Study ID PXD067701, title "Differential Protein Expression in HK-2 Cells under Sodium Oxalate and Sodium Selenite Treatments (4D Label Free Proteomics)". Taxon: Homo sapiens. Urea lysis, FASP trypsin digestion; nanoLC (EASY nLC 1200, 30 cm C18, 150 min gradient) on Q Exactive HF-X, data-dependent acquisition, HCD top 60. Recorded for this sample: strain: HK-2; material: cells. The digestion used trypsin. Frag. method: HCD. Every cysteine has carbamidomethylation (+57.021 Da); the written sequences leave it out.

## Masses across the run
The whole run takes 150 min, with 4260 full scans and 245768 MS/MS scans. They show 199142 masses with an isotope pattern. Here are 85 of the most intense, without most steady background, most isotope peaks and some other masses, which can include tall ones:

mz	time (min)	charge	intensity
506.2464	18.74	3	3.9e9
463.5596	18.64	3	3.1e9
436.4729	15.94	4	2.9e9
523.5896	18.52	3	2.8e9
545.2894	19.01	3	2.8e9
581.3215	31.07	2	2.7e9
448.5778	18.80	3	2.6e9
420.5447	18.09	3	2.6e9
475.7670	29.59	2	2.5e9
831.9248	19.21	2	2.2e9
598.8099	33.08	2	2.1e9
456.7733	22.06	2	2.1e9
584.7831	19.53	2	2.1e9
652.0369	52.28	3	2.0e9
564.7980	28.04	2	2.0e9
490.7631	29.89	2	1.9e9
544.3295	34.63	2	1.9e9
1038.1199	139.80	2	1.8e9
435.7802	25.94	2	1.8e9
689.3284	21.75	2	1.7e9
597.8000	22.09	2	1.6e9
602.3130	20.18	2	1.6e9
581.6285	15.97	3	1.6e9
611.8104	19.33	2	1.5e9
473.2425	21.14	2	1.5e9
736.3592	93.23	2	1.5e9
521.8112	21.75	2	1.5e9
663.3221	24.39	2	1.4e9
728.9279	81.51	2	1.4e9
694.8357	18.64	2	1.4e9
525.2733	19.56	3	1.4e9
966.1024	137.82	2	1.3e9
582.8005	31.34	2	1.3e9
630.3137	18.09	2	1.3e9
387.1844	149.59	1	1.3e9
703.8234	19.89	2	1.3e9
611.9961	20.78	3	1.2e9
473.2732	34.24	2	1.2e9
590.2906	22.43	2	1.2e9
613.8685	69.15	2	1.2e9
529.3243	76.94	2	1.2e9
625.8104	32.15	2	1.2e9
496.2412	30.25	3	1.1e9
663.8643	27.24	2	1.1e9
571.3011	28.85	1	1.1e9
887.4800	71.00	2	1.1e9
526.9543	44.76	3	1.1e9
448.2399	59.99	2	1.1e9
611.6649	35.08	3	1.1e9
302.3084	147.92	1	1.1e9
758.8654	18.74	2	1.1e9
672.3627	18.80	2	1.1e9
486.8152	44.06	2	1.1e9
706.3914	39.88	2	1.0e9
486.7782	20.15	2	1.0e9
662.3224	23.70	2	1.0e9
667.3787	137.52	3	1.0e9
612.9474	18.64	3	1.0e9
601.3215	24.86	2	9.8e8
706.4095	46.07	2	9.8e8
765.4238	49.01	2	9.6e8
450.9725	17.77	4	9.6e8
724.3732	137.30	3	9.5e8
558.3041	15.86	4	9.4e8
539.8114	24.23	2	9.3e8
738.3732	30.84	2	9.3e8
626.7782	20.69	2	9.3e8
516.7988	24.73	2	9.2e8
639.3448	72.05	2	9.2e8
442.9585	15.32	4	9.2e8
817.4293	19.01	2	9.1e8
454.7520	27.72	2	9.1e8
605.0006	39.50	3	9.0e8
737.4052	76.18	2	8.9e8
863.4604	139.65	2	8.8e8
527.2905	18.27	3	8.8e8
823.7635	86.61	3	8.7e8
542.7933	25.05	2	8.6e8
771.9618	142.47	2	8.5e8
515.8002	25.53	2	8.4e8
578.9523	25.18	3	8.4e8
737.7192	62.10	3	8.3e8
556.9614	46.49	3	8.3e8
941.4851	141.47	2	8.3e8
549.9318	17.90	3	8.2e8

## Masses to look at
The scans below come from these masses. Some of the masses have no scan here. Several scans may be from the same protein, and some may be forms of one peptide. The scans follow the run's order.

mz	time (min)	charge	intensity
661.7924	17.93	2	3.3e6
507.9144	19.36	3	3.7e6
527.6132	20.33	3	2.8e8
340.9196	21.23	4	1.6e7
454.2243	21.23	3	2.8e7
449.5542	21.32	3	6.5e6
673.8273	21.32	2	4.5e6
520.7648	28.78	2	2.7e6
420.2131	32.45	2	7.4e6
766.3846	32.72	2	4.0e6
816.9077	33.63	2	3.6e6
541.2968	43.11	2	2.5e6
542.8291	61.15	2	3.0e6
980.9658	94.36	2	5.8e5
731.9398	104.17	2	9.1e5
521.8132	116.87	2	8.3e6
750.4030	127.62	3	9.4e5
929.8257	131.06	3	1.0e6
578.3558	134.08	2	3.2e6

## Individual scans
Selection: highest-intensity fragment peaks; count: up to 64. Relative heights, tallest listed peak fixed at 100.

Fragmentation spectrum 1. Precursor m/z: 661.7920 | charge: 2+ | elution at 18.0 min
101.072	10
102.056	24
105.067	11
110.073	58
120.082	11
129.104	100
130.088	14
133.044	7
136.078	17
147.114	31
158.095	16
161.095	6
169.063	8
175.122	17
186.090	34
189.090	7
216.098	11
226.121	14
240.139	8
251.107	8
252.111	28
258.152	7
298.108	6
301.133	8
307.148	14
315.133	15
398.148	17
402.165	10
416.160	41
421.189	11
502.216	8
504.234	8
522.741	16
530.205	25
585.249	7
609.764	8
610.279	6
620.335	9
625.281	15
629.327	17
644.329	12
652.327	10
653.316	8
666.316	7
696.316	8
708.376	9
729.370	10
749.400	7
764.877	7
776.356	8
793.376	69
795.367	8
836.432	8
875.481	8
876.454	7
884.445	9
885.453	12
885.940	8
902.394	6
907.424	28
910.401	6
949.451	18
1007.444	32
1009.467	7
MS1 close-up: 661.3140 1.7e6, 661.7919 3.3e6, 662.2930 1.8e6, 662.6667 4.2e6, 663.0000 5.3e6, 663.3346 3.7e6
Peak annotations:
mz,ion
147.114,y1 +K
307.148,y2 +C
421.189,y3 +N
625.281,y5 +GF
696.316,y6 +A
793.376,y7 +P
907.424,y8 +N
522.741,y9^2 +H
416.160,b3 +DYH
530.205,b4 +N
902.394,b8
129.104,y1-18
130.088,y1-17
776.356,y7-17
398.148,b3-18
251.107,a2
226.121,int. PAG
110.073,imm H
120.082,imm F
133.044,imm C(cam)
136.078,imm Y
Best match: DYHNPAGFNCK
Estimated confidence: almost certain, 99%
Protein: RNA transcription, translation and transport factor protein (RTRAF, Q9Y224)

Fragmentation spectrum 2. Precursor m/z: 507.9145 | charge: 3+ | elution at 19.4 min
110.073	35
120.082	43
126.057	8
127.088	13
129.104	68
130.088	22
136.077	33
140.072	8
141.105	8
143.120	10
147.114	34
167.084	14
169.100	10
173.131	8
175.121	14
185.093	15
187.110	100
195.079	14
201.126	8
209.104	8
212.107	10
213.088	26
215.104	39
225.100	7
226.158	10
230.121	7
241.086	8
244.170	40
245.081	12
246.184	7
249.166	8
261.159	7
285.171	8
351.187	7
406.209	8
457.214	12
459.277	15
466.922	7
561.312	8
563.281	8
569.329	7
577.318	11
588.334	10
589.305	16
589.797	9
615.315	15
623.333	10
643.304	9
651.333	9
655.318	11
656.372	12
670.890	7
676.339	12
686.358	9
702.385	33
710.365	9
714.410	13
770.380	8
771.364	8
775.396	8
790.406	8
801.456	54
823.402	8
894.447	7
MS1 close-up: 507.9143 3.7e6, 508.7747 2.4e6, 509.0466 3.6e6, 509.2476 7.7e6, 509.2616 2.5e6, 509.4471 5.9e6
Peak annotations:
mz,ion
147.114,y1 +K
261.159,y2 +N
615.315,y6
686.358,y7 +A
823.402,y8 +H
894.447,y9 +A
589.305,y11^2 +PW
129.104,y1-18
130.088,y1-17
213.088,b2-18
110.073,imm H
Best match: ETNPWAHAPDAANK
Estimated confidence: highly likely, 90%
Protein: Protein numb homolog (NUMB, P49757)

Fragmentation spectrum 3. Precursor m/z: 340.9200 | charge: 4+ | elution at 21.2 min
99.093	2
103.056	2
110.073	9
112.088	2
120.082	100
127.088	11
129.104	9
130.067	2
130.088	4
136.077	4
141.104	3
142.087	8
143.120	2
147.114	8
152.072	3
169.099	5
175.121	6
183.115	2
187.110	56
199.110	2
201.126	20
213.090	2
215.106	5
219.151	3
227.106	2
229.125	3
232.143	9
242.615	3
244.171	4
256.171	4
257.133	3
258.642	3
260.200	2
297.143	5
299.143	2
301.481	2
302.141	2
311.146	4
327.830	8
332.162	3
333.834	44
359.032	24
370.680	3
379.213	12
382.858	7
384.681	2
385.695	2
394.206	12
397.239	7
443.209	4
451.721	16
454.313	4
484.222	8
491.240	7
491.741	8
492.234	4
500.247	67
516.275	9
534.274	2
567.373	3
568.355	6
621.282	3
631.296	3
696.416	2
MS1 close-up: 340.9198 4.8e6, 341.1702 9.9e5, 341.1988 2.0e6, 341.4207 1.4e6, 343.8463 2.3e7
Peak annotations:
mz,ion
175.121,y1 +R
232.143,y2 +G
379.213,y3 +F
516.275,y4 +H
258.642,y4^2
631.296,y5 +D
394.206,y6^2 +R
451.721,y7^2 +D
301.481,y7^3
500.247,y8^2 +P
333.834,y8^3
382.858,y9^3 +F
215.106,b2 +DV
385.695,y6-17^2
443.209,y7-17^2
491.240,y8-18^2
187.110,a2
213.090,int. PD
484.222,int. PDRD
621.282,int. PDRDH
110.073,imm H
112.088,imm R-17
120.082,imm F
491.741,y8-18^2 13C
Best match: DVFPDRDHFGR
Estimated confidence: almost certain, 99%
Protein: Methylcrotonoyl-CoA carboxylase beta chain, mitochondrial (MCCC2, Q9HCC0)

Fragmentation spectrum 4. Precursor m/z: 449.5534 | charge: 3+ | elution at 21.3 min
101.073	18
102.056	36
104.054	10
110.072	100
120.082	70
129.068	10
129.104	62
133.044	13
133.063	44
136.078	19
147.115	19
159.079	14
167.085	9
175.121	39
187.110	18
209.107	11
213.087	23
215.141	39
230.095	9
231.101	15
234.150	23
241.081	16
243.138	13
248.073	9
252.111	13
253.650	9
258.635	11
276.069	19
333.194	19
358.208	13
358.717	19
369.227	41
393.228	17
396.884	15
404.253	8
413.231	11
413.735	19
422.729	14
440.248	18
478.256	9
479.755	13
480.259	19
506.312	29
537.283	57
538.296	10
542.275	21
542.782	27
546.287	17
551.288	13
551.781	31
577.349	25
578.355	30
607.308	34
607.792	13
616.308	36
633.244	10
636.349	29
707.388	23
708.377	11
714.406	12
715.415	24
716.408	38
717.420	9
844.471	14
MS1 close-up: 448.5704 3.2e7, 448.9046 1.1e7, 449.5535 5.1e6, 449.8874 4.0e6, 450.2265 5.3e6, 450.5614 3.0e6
Peak annotations:
mz,ion
175.121,y1 +R
333.194,y3 +AS
480.259,y4 +F
537.283,y5 +G
636.349,y6 +V
707.388,y7 +A
422.729,y8^2 +H
479.755,y9^2 +N
616.308,y11^2 +CL
276.069,b2 +DC
607.308,y11-18^2
607.792,y11-17^2
248.073,a2
110.072,imm H
120.082,imm F
133.044,imm C(cam)
Best match: DCLNHAVGFASR
Estimated confidence: almost certain, 99%
Protein: Exportin-T (XPOT, O43592)

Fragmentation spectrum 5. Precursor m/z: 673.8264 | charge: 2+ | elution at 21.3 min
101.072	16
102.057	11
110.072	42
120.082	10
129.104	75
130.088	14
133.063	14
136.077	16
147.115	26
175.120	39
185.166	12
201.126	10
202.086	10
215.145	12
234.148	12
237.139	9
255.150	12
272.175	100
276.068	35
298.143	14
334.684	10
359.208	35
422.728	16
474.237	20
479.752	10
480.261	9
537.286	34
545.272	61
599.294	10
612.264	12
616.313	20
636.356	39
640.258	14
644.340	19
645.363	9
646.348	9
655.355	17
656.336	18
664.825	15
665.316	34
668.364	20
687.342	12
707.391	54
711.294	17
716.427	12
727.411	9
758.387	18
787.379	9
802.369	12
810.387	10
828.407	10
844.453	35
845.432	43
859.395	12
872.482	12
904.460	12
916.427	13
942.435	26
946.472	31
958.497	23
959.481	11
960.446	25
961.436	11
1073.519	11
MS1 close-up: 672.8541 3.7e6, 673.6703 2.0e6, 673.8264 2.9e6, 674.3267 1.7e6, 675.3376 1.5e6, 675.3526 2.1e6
Same neutral mass as scan 4, in a different charge state and at about the same time. The peaks in common include that scan's y1, y4, y5, y6, y7, y8^2, y9^2 and y11^2.
Peak annotations:
mz,ion
175.120,y1 +R
480.261,y4 +FAS
537.286,y5 +G
636.356,y6 +V
707.391,y7 +A
844.453,y8 +H
422.728,y8^2
958.497,y9 +N
479.752,y9^2
616.313,y11^2 +CL
276.068,b2 +DC
640.258,b5 +LNH
711.294,b6 +A
612.264,a5
664.825,parent-18^2
665.316,parent-17^2
110.072,imm H
120.082,imm F
Best match: DCLNHAVGFASR
Estimated confidence: almost certain, 99%
Protein: Exportin-T (XPOT, O43592)

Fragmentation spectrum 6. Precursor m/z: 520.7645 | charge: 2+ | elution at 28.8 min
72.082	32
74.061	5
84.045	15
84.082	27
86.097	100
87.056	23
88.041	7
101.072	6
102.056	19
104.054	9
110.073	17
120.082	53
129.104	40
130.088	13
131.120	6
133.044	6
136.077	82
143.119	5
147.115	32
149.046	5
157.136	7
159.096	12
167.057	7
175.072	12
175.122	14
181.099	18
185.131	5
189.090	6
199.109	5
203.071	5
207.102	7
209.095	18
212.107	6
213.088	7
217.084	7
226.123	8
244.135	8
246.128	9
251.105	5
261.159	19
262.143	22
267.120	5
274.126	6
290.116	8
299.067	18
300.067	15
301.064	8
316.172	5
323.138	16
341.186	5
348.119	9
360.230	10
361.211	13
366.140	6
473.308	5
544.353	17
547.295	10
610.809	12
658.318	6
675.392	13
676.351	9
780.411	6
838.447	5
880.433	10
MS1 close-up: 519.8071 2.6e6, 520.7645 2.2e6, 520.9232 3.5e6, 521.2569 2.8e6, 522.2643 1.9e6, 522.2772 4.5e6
Peak annotations:
mz,ion
147.115,y1 +K
261.159,y2 +N
360.230,y3 +V
473.308,y4 +I
544.353,y5 +A
675.392,y6 +M
838.447,y7 +Y
203.071,b2 +DS
366.140,b3 +Y
129.104,y1-18
130.088,y1-17
244.135,y2-17
348.119,b3-18
88.041,a1
175.072,a2
316.172,int. MAI
72.082,imm V
84.082,imm K-17
86.097,imm L/I
87.056,imm N
104.054,imm M
136.077,imm Y
Best match: DSYMAIVNK
Estimated confidence: almost certain, 99%
Protein: Dynamin-1 (DNM1, Q05193) (or a close relative)

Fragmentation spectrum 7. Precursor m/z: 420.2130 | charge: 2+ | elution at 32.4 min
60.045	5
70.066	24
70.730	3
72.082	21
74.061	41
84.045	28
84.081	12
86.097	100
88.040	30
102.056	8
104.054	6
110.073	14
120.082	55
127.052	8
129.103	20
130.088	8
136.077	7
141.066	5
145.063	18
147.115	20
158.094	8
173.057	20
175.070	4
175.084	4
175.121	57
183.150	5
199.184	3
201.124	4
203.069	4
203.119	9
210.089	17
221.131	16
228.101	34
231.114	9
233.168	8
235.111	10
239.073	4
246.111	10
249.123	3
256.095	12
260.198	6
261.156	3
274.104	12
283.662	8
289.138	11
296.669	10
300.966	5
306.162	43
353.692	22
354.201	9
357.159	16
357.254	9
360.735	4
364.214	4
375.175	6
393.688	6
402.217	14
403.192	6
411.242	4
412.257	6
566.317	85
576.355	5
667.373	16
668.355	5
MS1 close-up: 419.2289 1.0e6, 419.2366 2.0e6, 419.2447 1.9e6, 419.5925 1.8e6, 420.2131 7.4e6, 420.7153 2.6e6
Peak annotations:
mz,ion
175.121,y1 +R
306.162,y2 +M
566.317,y4 +FL
283.662,y4^2
173.057,b2 +DG
274.104,b3 +T
158.094,y1-17
289.138,y2-17
402.217,y3-17
353.692,y6-18^2
256.095,b3-18
88.040,a1
145.063,a2
246.111,a3
74.061,imm T
86.097,imm L/I
104.054,imm M
120.082,imm F
Best match: DGTFLMR
Estimated confidence: highly likely, 85%
Protein: Protein O-glucosyltransferase 3 (POGLUT3, Q7Z4H8)

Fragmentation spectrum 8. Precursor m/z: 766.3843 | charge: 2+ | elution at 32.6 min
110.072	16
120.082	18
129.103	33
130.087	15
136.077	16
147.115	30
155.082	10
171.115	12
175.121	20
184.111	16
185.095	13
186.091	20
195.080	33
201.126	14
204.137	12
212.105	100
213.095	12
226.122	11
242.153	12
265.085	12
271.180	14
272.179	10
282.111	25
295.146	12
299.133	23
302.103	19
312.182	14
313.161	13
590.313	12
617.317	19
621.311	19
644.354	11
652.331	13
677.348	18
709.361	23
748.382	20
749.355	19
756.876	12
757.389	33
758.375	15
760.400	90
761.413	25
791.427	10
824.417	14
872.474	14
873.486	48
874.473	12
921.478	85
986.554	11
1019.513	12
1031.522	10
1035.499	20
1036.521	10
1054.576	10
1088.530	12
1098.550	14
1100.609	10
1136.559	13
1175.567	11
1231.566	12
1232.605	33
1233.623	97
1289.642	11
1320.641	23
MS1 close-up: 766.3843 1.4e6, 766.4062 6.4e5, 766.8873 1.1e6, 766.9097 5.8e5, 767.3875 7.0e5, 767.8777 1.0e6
Peak annotations:
mz,ion
147.115,y1 +K
590.313,y5
677.348,y6 +S
824.417,y7 +F
921.478,y8 +P
1035.499,y9 +N
1136.559,y10 +T
1233.623,y11 +P
617.317,y11^2
1320.641,y12 +S
709.361,y13^2 +P
212.105,b2 +NP
299.133,b3 +S
129.103,y1-18
130.087,y1-17
195.080,b2-17
282.111,b3-17
184.111,a2
242.153,int. LQ
120.082,imm F
Best match: NPSPTNPFSSDLQK
Estimated confidence: almost certain, 99%
Protein: Protein numb homolog (NUMB, P49757)

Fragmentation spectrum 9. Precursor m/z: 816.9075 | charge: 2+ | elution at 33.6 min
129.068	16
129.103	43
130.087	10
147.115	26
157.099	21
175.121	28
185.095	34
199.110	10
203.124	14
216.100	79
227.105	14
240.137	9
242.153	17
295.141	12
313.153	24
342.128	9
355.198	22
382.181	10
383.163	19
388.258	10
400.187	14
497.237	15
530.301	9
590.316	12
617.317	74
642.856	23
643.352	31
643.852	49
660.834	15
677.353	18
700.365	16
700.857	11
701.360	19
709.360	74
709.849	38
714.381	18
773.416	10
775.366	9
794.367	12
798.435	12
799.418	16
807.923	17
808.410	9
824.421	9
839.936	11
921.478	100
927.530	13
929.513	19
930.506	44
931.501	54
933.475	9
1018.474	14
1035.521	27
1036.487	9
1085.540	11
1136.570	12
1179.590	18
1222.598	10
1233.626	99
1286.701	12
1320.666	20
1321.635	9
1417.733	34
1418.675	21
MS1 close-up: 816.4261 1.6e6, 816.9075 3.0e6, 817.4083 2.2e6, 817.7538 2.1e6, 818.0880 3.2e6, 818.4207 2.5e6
Relative to scan 8, the neutral mass is about 101.05 Da heavier. Shared peaks include that scan's y7, y8, y9, y10, y11, y11^2, y12 and y13^2. Moved by the same mass: scan 8's b2 to 313.153 (b3 here), b3 to 400.187 (b4 here).
Peak annotations:
mz,ion
147.115,y1 +K
388.258,y3 +LQ
590.316,y5 +SD
677.353,y6 +S
824.421,y7 +F
921.478,y8 +P
1035.521,y9 +N
1136.570,y10 +T
1233.626,y11 +P
617.317,y11^2
1320.666,y12 +S
660.834,y12^2
709.360,y13^2 +P
216.100,b2 +TN
313.153,b3 +P
400.187,b4 +S
497.237,b5 +P
129.103,y1-18
130.087,y1-17
700.365,y13-18^2
700.857,y13-17^2
295.141,b3-18
382.181,b4-18
383.163,b4-17
157.099,int. PS-28
185.095,int. PS
199.110,int. PT
242.153,int. LQ
Best match: TNPSPTNPFSSDLQK
Estimated confidence: almost certain, 99%
Protein: Protein numb homolog (NUMB, P49757)

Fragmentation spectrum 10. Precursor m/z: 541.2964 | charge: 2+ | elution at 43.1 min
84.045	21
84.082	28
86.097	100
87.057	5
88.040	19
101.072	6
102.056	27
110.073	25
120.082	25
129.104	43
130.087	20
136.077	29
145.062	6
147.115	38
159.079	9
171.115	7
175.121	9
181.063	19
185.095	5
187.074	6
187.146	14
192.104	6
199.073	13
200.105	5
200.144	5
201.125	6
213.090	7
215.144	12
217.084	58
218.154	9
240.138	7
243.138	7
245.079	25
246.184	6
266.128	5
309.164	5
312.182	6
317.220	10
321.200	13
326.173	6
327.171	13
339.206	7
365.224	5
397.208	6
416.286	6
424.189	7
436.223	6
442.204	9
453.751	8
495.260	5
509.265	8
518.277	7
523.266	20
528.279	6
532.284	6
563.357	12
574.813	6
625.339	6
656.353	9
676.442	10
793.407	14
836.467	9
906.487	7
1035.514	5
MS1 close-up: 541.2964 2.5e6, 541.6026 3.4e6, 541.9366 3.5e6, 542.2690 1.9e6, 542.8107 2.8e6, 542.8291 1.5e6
Peak annotations:
mz,ion
147.115,y1 +K
246.184,y2 +V
317.220,y3 +A
416.286,y4 +V
563.357,y5 +F
676.442,y6 +L
836.467,y7 +C
145.062,b2 +SG
129.104,y1-18
130.087,y1-17
532.284,parent-18^2
84.082,imm K-17
86.097,imm L/I
120.082,imm F
Best match: SGTCLFVAVK
Estimated confidence: almost certain, 99%
Protein: Serine/threonine-protein kinase MRCK beta (CDC42BPB, Q9Y5S2)

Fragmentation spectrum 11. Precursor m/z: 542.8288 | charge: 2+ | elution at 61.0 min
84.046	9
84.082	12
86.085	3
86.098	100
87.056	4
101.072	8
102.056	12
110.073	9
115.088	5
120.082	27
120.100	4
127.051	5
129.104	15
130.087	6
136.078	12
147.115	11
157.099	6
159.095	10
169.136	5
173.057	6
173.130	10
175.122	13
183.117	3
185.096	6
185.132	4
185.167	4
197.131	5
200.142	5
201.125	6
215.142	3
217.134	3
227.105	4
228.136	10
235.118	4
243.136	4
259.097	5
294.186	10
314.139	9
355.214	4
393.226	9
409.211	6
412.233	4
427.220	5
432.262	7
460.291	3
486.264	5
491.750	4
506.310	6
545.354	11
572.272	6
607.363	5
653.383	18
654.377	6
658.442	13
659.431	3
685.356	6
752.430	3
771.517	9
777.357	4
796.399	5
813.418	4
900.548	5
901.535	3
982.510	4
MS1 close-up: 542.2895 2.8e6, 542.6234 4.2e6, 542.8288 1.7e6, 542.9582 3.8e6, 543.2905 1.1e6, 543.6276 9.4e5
Peak annotations:
mz,ion
175.122,y1 +R
432.262,y4 +ASV
545.354,y5 +L
658.442,y6 +L
771.517,y7 +L
900.548,y8 +E
185.096,b2 +SP
314.139,b3 +E
427.220,b4 +L
653.383,b6 +LL
409.211,b4-18
157.099,a2
84.046,imm E-18
86.098,imm L/I
102.056,imm E
Best match: SPELLLASVR
Estimated confidence: almost certain, 98%
Protein: Exportin-T (XPOT, O43592)

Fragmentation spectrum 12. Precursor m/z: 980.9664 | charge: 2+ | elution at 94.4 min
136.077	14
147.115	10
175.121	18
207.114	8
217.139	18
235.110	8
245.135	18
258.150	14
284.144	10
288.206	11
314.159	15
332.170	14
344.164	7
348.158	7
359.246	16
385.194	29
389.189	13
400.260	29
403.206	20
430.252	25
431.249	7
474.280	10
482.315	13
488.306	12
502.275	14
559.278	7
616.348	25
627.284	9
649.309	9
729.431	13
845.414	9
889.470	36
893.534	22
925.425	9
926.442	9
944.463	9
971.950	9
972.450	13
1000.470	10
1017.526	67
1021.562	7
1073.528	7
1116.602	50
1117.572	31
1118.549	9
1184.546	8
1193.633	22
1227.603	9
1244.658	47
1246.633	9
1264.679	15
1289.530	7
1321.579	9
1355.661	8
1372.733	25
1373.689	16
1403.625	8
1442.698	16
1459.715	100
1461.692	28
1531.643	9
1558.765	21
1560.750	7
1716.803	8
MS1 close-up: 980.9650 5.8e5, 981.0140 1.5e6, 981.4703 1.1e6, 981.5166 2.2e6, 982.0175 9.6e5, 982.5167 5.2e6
Peak annotations: -
Best match: no reliable match

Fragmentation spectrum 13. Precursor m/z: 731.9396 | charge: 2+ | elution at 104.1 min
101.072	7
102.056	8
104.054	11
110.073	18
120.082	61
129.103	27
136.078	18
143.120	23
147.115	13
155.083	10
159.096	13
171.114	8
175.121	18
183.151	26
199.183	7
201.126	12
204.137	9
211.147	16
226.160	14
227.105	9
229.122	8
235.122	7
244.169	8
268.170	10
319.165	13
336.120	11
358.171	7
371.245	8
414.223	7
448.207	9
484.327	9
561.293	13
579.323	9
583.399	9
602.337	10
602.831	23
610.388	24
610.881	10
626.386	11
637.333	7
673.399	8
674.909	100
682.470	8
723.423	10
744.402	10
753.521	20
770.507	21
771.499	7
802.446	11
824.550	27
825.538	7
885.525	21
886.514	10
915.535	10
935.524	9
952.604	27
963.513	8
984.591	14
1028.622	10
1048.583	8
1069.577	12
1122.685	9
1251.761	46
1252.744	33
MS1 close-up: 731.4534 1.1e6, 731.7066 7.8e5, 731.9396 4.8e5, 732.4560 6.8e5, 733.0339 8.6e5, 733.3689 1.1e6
Peak annotations:
mz,ion
175.121,y1 +R
371.245,y3 +PV
484.327,y4 +L
583.399,y5 +V
682.470,y6 +V
824.550,y8 +AA
952.604,y9 +Q
610.388,y12^2 +PGL
723.423,parent-17^2
101.072,imm Q
159.096,imm W
Best match: WGPGLQAAVVLPVR
Estimated confidence: almost certain, 99%
Protein: Protein O-glucosyltransferase 3 (POGLUT3, Q7Z4H8)

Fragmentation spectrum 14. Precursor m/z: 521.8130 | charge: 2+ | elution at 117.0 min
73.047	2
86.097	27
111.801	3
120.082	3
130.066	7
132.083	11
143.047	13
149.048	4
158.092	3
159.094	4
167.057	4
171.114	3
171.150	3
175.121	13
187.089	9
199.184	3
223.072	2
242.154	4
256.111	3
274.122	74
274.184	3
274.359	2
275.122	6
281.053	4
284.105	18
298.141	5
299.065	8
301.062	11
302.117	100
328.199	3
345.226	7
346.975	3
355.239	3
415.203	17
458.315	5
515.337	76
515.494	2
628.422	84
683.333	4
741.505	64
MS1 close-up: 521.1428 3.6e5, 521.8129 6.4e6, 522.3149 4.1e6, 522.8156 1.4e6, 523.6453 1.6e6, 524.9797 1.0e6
Peak annotations:
mz,ion
175.121,y1 +R
345.226,y3 +AV
458.315,y4 +L
515.337,y5 +G
628.422,y6 +L
741.505,y7 +L
302.117,b2 +DW
415.203,b3 +L
158.092,y1-17
328.199,y3-17
284.105,b2-18
274.122,a2
171.114,int. LG
242.154,int. GLA
355.239,int. LGLA
86.097,imm L/I
159.094,imm W
Best match: DWLLGLAVR
Estimated confidence: almost certain, 99%
Protein: RNA transcription, translation and transport factor protein (RTRAF, Q9Y224)

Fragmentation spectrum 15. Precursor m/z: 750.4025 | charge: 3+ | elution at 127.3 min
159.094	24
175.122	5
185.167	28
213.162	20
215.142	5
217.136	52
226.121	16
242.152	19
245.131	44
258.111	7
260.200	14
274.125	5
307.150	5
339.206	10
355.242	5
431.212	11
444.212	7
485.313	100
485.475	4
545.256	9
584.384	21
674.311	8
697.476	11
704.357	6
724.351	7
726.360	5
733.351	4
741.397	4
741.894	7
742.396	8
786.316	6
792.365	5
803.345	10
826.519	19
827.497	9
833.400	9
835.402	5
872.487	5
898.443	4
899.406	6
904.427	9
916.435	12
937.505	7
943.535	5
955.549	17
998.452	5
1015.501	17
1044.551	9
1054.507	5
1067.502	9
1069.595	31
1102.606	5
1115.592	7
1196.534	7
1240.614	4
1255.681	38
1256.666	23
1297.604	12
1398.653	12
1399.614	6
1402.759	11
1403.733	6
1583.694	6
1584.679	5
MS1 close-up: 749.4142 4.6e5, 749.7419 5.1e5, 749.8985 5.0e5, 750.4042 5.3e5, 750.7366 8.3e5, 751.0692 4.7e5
Peak annotations:
mz,ion
704.357,y5
833.400,y6 +E
904.427,y7 +A
1067.502,y8 +Y
1196.534,y9 +E
1297.604,y10 +T
1398.653,y11 +T
1583.694,y13 +NA
792.365,y13^2
898.443,y15^2 +LV
213.162,b2 +LV
444.212,y7-17^2
185.167,a2
Best match: LVLQLVNATTEYAEFLHCK
Estimated confidence: almost certain, 99%
Protein: Dynamin-1 (DNM1, Q05193)

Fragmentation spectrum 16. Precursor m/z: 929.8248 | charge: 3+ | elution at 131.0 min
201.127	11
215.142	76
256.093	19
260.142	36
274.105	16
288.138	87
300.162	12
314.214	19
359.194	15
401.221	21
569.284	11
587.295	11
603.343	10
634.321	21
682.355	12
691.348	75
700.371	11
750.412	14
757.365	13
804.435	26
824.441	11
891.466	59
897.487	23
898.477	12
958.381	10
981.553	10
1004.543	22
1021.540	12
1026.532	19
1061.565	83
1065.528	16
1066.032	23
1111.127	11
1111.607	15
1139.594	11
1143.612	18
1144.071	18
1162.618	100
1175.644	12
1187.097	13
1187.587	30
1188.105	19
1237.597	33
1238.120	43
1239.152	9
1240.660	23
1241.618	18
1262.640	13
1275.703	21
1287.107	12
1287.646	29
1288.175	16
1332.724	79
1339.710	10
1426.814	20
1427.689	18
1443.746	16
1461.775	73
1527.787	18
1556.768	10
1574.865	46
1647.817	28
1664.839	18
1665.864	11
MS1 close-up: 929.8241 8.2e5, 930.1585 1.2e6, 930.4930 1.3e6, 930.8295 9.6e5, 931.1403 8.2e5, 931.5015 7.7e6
Peak annotations:
mz,ion
603.343,y5
750.412,y6 +F
897.487,y7 +F
1026.532,y8 +E
1139.594,y9 +L
1240.660,y10 +T
1339.710,y11 +V
1527.787,y13 +TS
1664.839,y14 +H
1065.528,y18^2
1187.097,y21^2 +SGV
1237.597,y22^2 +T
215.142,b2 +TL
1647.817,y14-17
1066.032,y18^2 13C
Best match: TLVTSGVSSYQHTSVTLEFFETVVR
Estimated confidence: almost certain, 99%
Protein: Exportin-T (XPOT, O43592)

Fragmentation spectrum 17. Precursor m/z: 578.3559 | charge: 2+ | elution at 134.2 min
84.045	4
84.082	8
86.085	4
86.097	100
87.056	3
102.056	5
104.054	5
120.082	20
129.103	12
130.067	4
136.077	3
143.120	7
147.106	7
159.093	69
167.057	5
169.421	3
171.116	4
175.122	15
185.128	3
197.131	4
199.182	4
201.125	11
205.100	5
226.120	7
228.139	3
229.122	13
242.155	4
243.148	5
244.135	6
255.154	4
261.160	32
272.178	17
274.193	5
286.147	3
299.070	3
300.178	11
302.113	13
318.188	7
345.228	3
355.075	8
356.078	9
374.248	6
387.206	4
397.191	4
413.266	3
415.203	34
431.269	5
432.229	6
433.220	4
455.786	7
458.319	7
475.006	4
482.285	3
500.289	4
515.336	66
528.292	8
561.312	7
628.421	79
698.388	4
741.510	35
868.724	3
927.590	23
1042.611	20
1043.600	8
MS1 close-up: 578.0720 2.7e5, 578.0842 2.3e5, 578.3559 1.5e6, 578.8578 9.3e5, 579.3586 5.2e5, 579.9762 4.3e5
Relative to scan 14, this peptide measures about 113.09 Da heavier. Shared peaks include scan 14's y1, y3, y4, y5, y6 and y7. Moved by the same mass: that scan's b2 to 415.203 (b3 here), b3 to 528.292 (b4 here).
Peak annotations:
mz,ion
175.122,y1 +R
274.193,y2 +V
345.228,y3 +A
458.319,y4 +L
515.336,y5 +G
628.421,y6 +L
741.510,y7 +L
927.590,y8 +W
1042.611,y9 +D
229.122,b2 +ID
415.203,b3 +W
528.292,b4 +L
698.388,b6 +LG
455.786,y8-17^2
397.191,b3-18
201.125,a2
387.206,a3
143.120,int. LG-28
171.116,int. LG
242.155,int. GLA
86.097,imm L/I
159.093,imm W
Best match: IDWLLGLAVR
Estimated confidence: almost certain, 99%
Protein: RNA transcription, translation and transport factor protein (RTRAF, Q9Y224)

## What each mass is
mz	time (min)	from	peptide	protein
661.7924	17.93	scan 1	DYHNPAGFNCK	RTRAF
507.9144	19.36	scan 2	ETNPWAHAPDAANK	NUMB
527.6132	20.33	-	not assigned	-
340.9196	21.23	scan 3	DVFPDRDHFGR	MCCC2
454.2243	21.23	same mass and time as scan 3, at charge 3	DVFPDRDHFGR	MCCC2
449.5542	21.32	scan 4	DCLNHAVGFASR	XPOT
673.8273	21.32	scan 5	DCLNHAVGFASR	XPOT
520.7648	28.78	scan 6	DSYMAIVNK	DNM1 (or a close relative)
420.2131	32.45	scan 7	DGTFLMR	POGLUT3
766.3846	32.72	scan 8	NPSPTNPFSSDLQK	NUMB
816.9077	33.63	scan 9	TNPSPTNPFSSDLQK	NUMB
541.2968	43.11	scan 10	SGTCLFVAVK	CDC42BPB
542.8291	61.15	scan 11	SPELLLASVR	XPOT
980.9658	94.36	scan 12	not assigned	-
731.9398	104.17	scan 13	WGPGLQAAVVLPVR	POGLUT3
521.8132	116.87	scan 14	DWLLGLAVR	RTRAF
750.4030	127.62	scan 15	LVLQLVNATTEYAEFLHCK	DNM1
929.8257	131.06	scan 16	TLVTSGVSSYQHTSVTLEFFETVVR	XPOT
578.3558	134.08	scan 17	IDWLLGLAVR	RTRAF

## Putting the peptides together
- Scans 1, 14 and 17: 3 peptides of RNA transcription, translation and transport factor protein (RTRAF, Q9Y224). These scans cover residues 10-20 and 80-89 of its 244 residues.
- Scans 2, 8 and 9: 3 peptides of Protein numb homolog (NUMB, P49757). These scans cover residues 393-406 and 631-645 of its 651 residues.
- Scans 4, 5, 11 and 16: 3 peptides of Exportin-T (XPOT, O43592). These scans cover residues 419-428, 484-508 and 649-660 of its 962 residues.
- Scans 6 and 15: 2 peptides of Dynamin-1 (DNM1, Q05193). These scans cover residues 69-87 and 667-675 of its 864 residues. 1 of the peptides could also come from a close relative.
- Scans 7 and 13: 2 peptides of Protein O-glucosyltransferase 3 (POGLUT3, Q7Z4H8). These scans cover residues 35-48 and 97-103 of its 507 residues.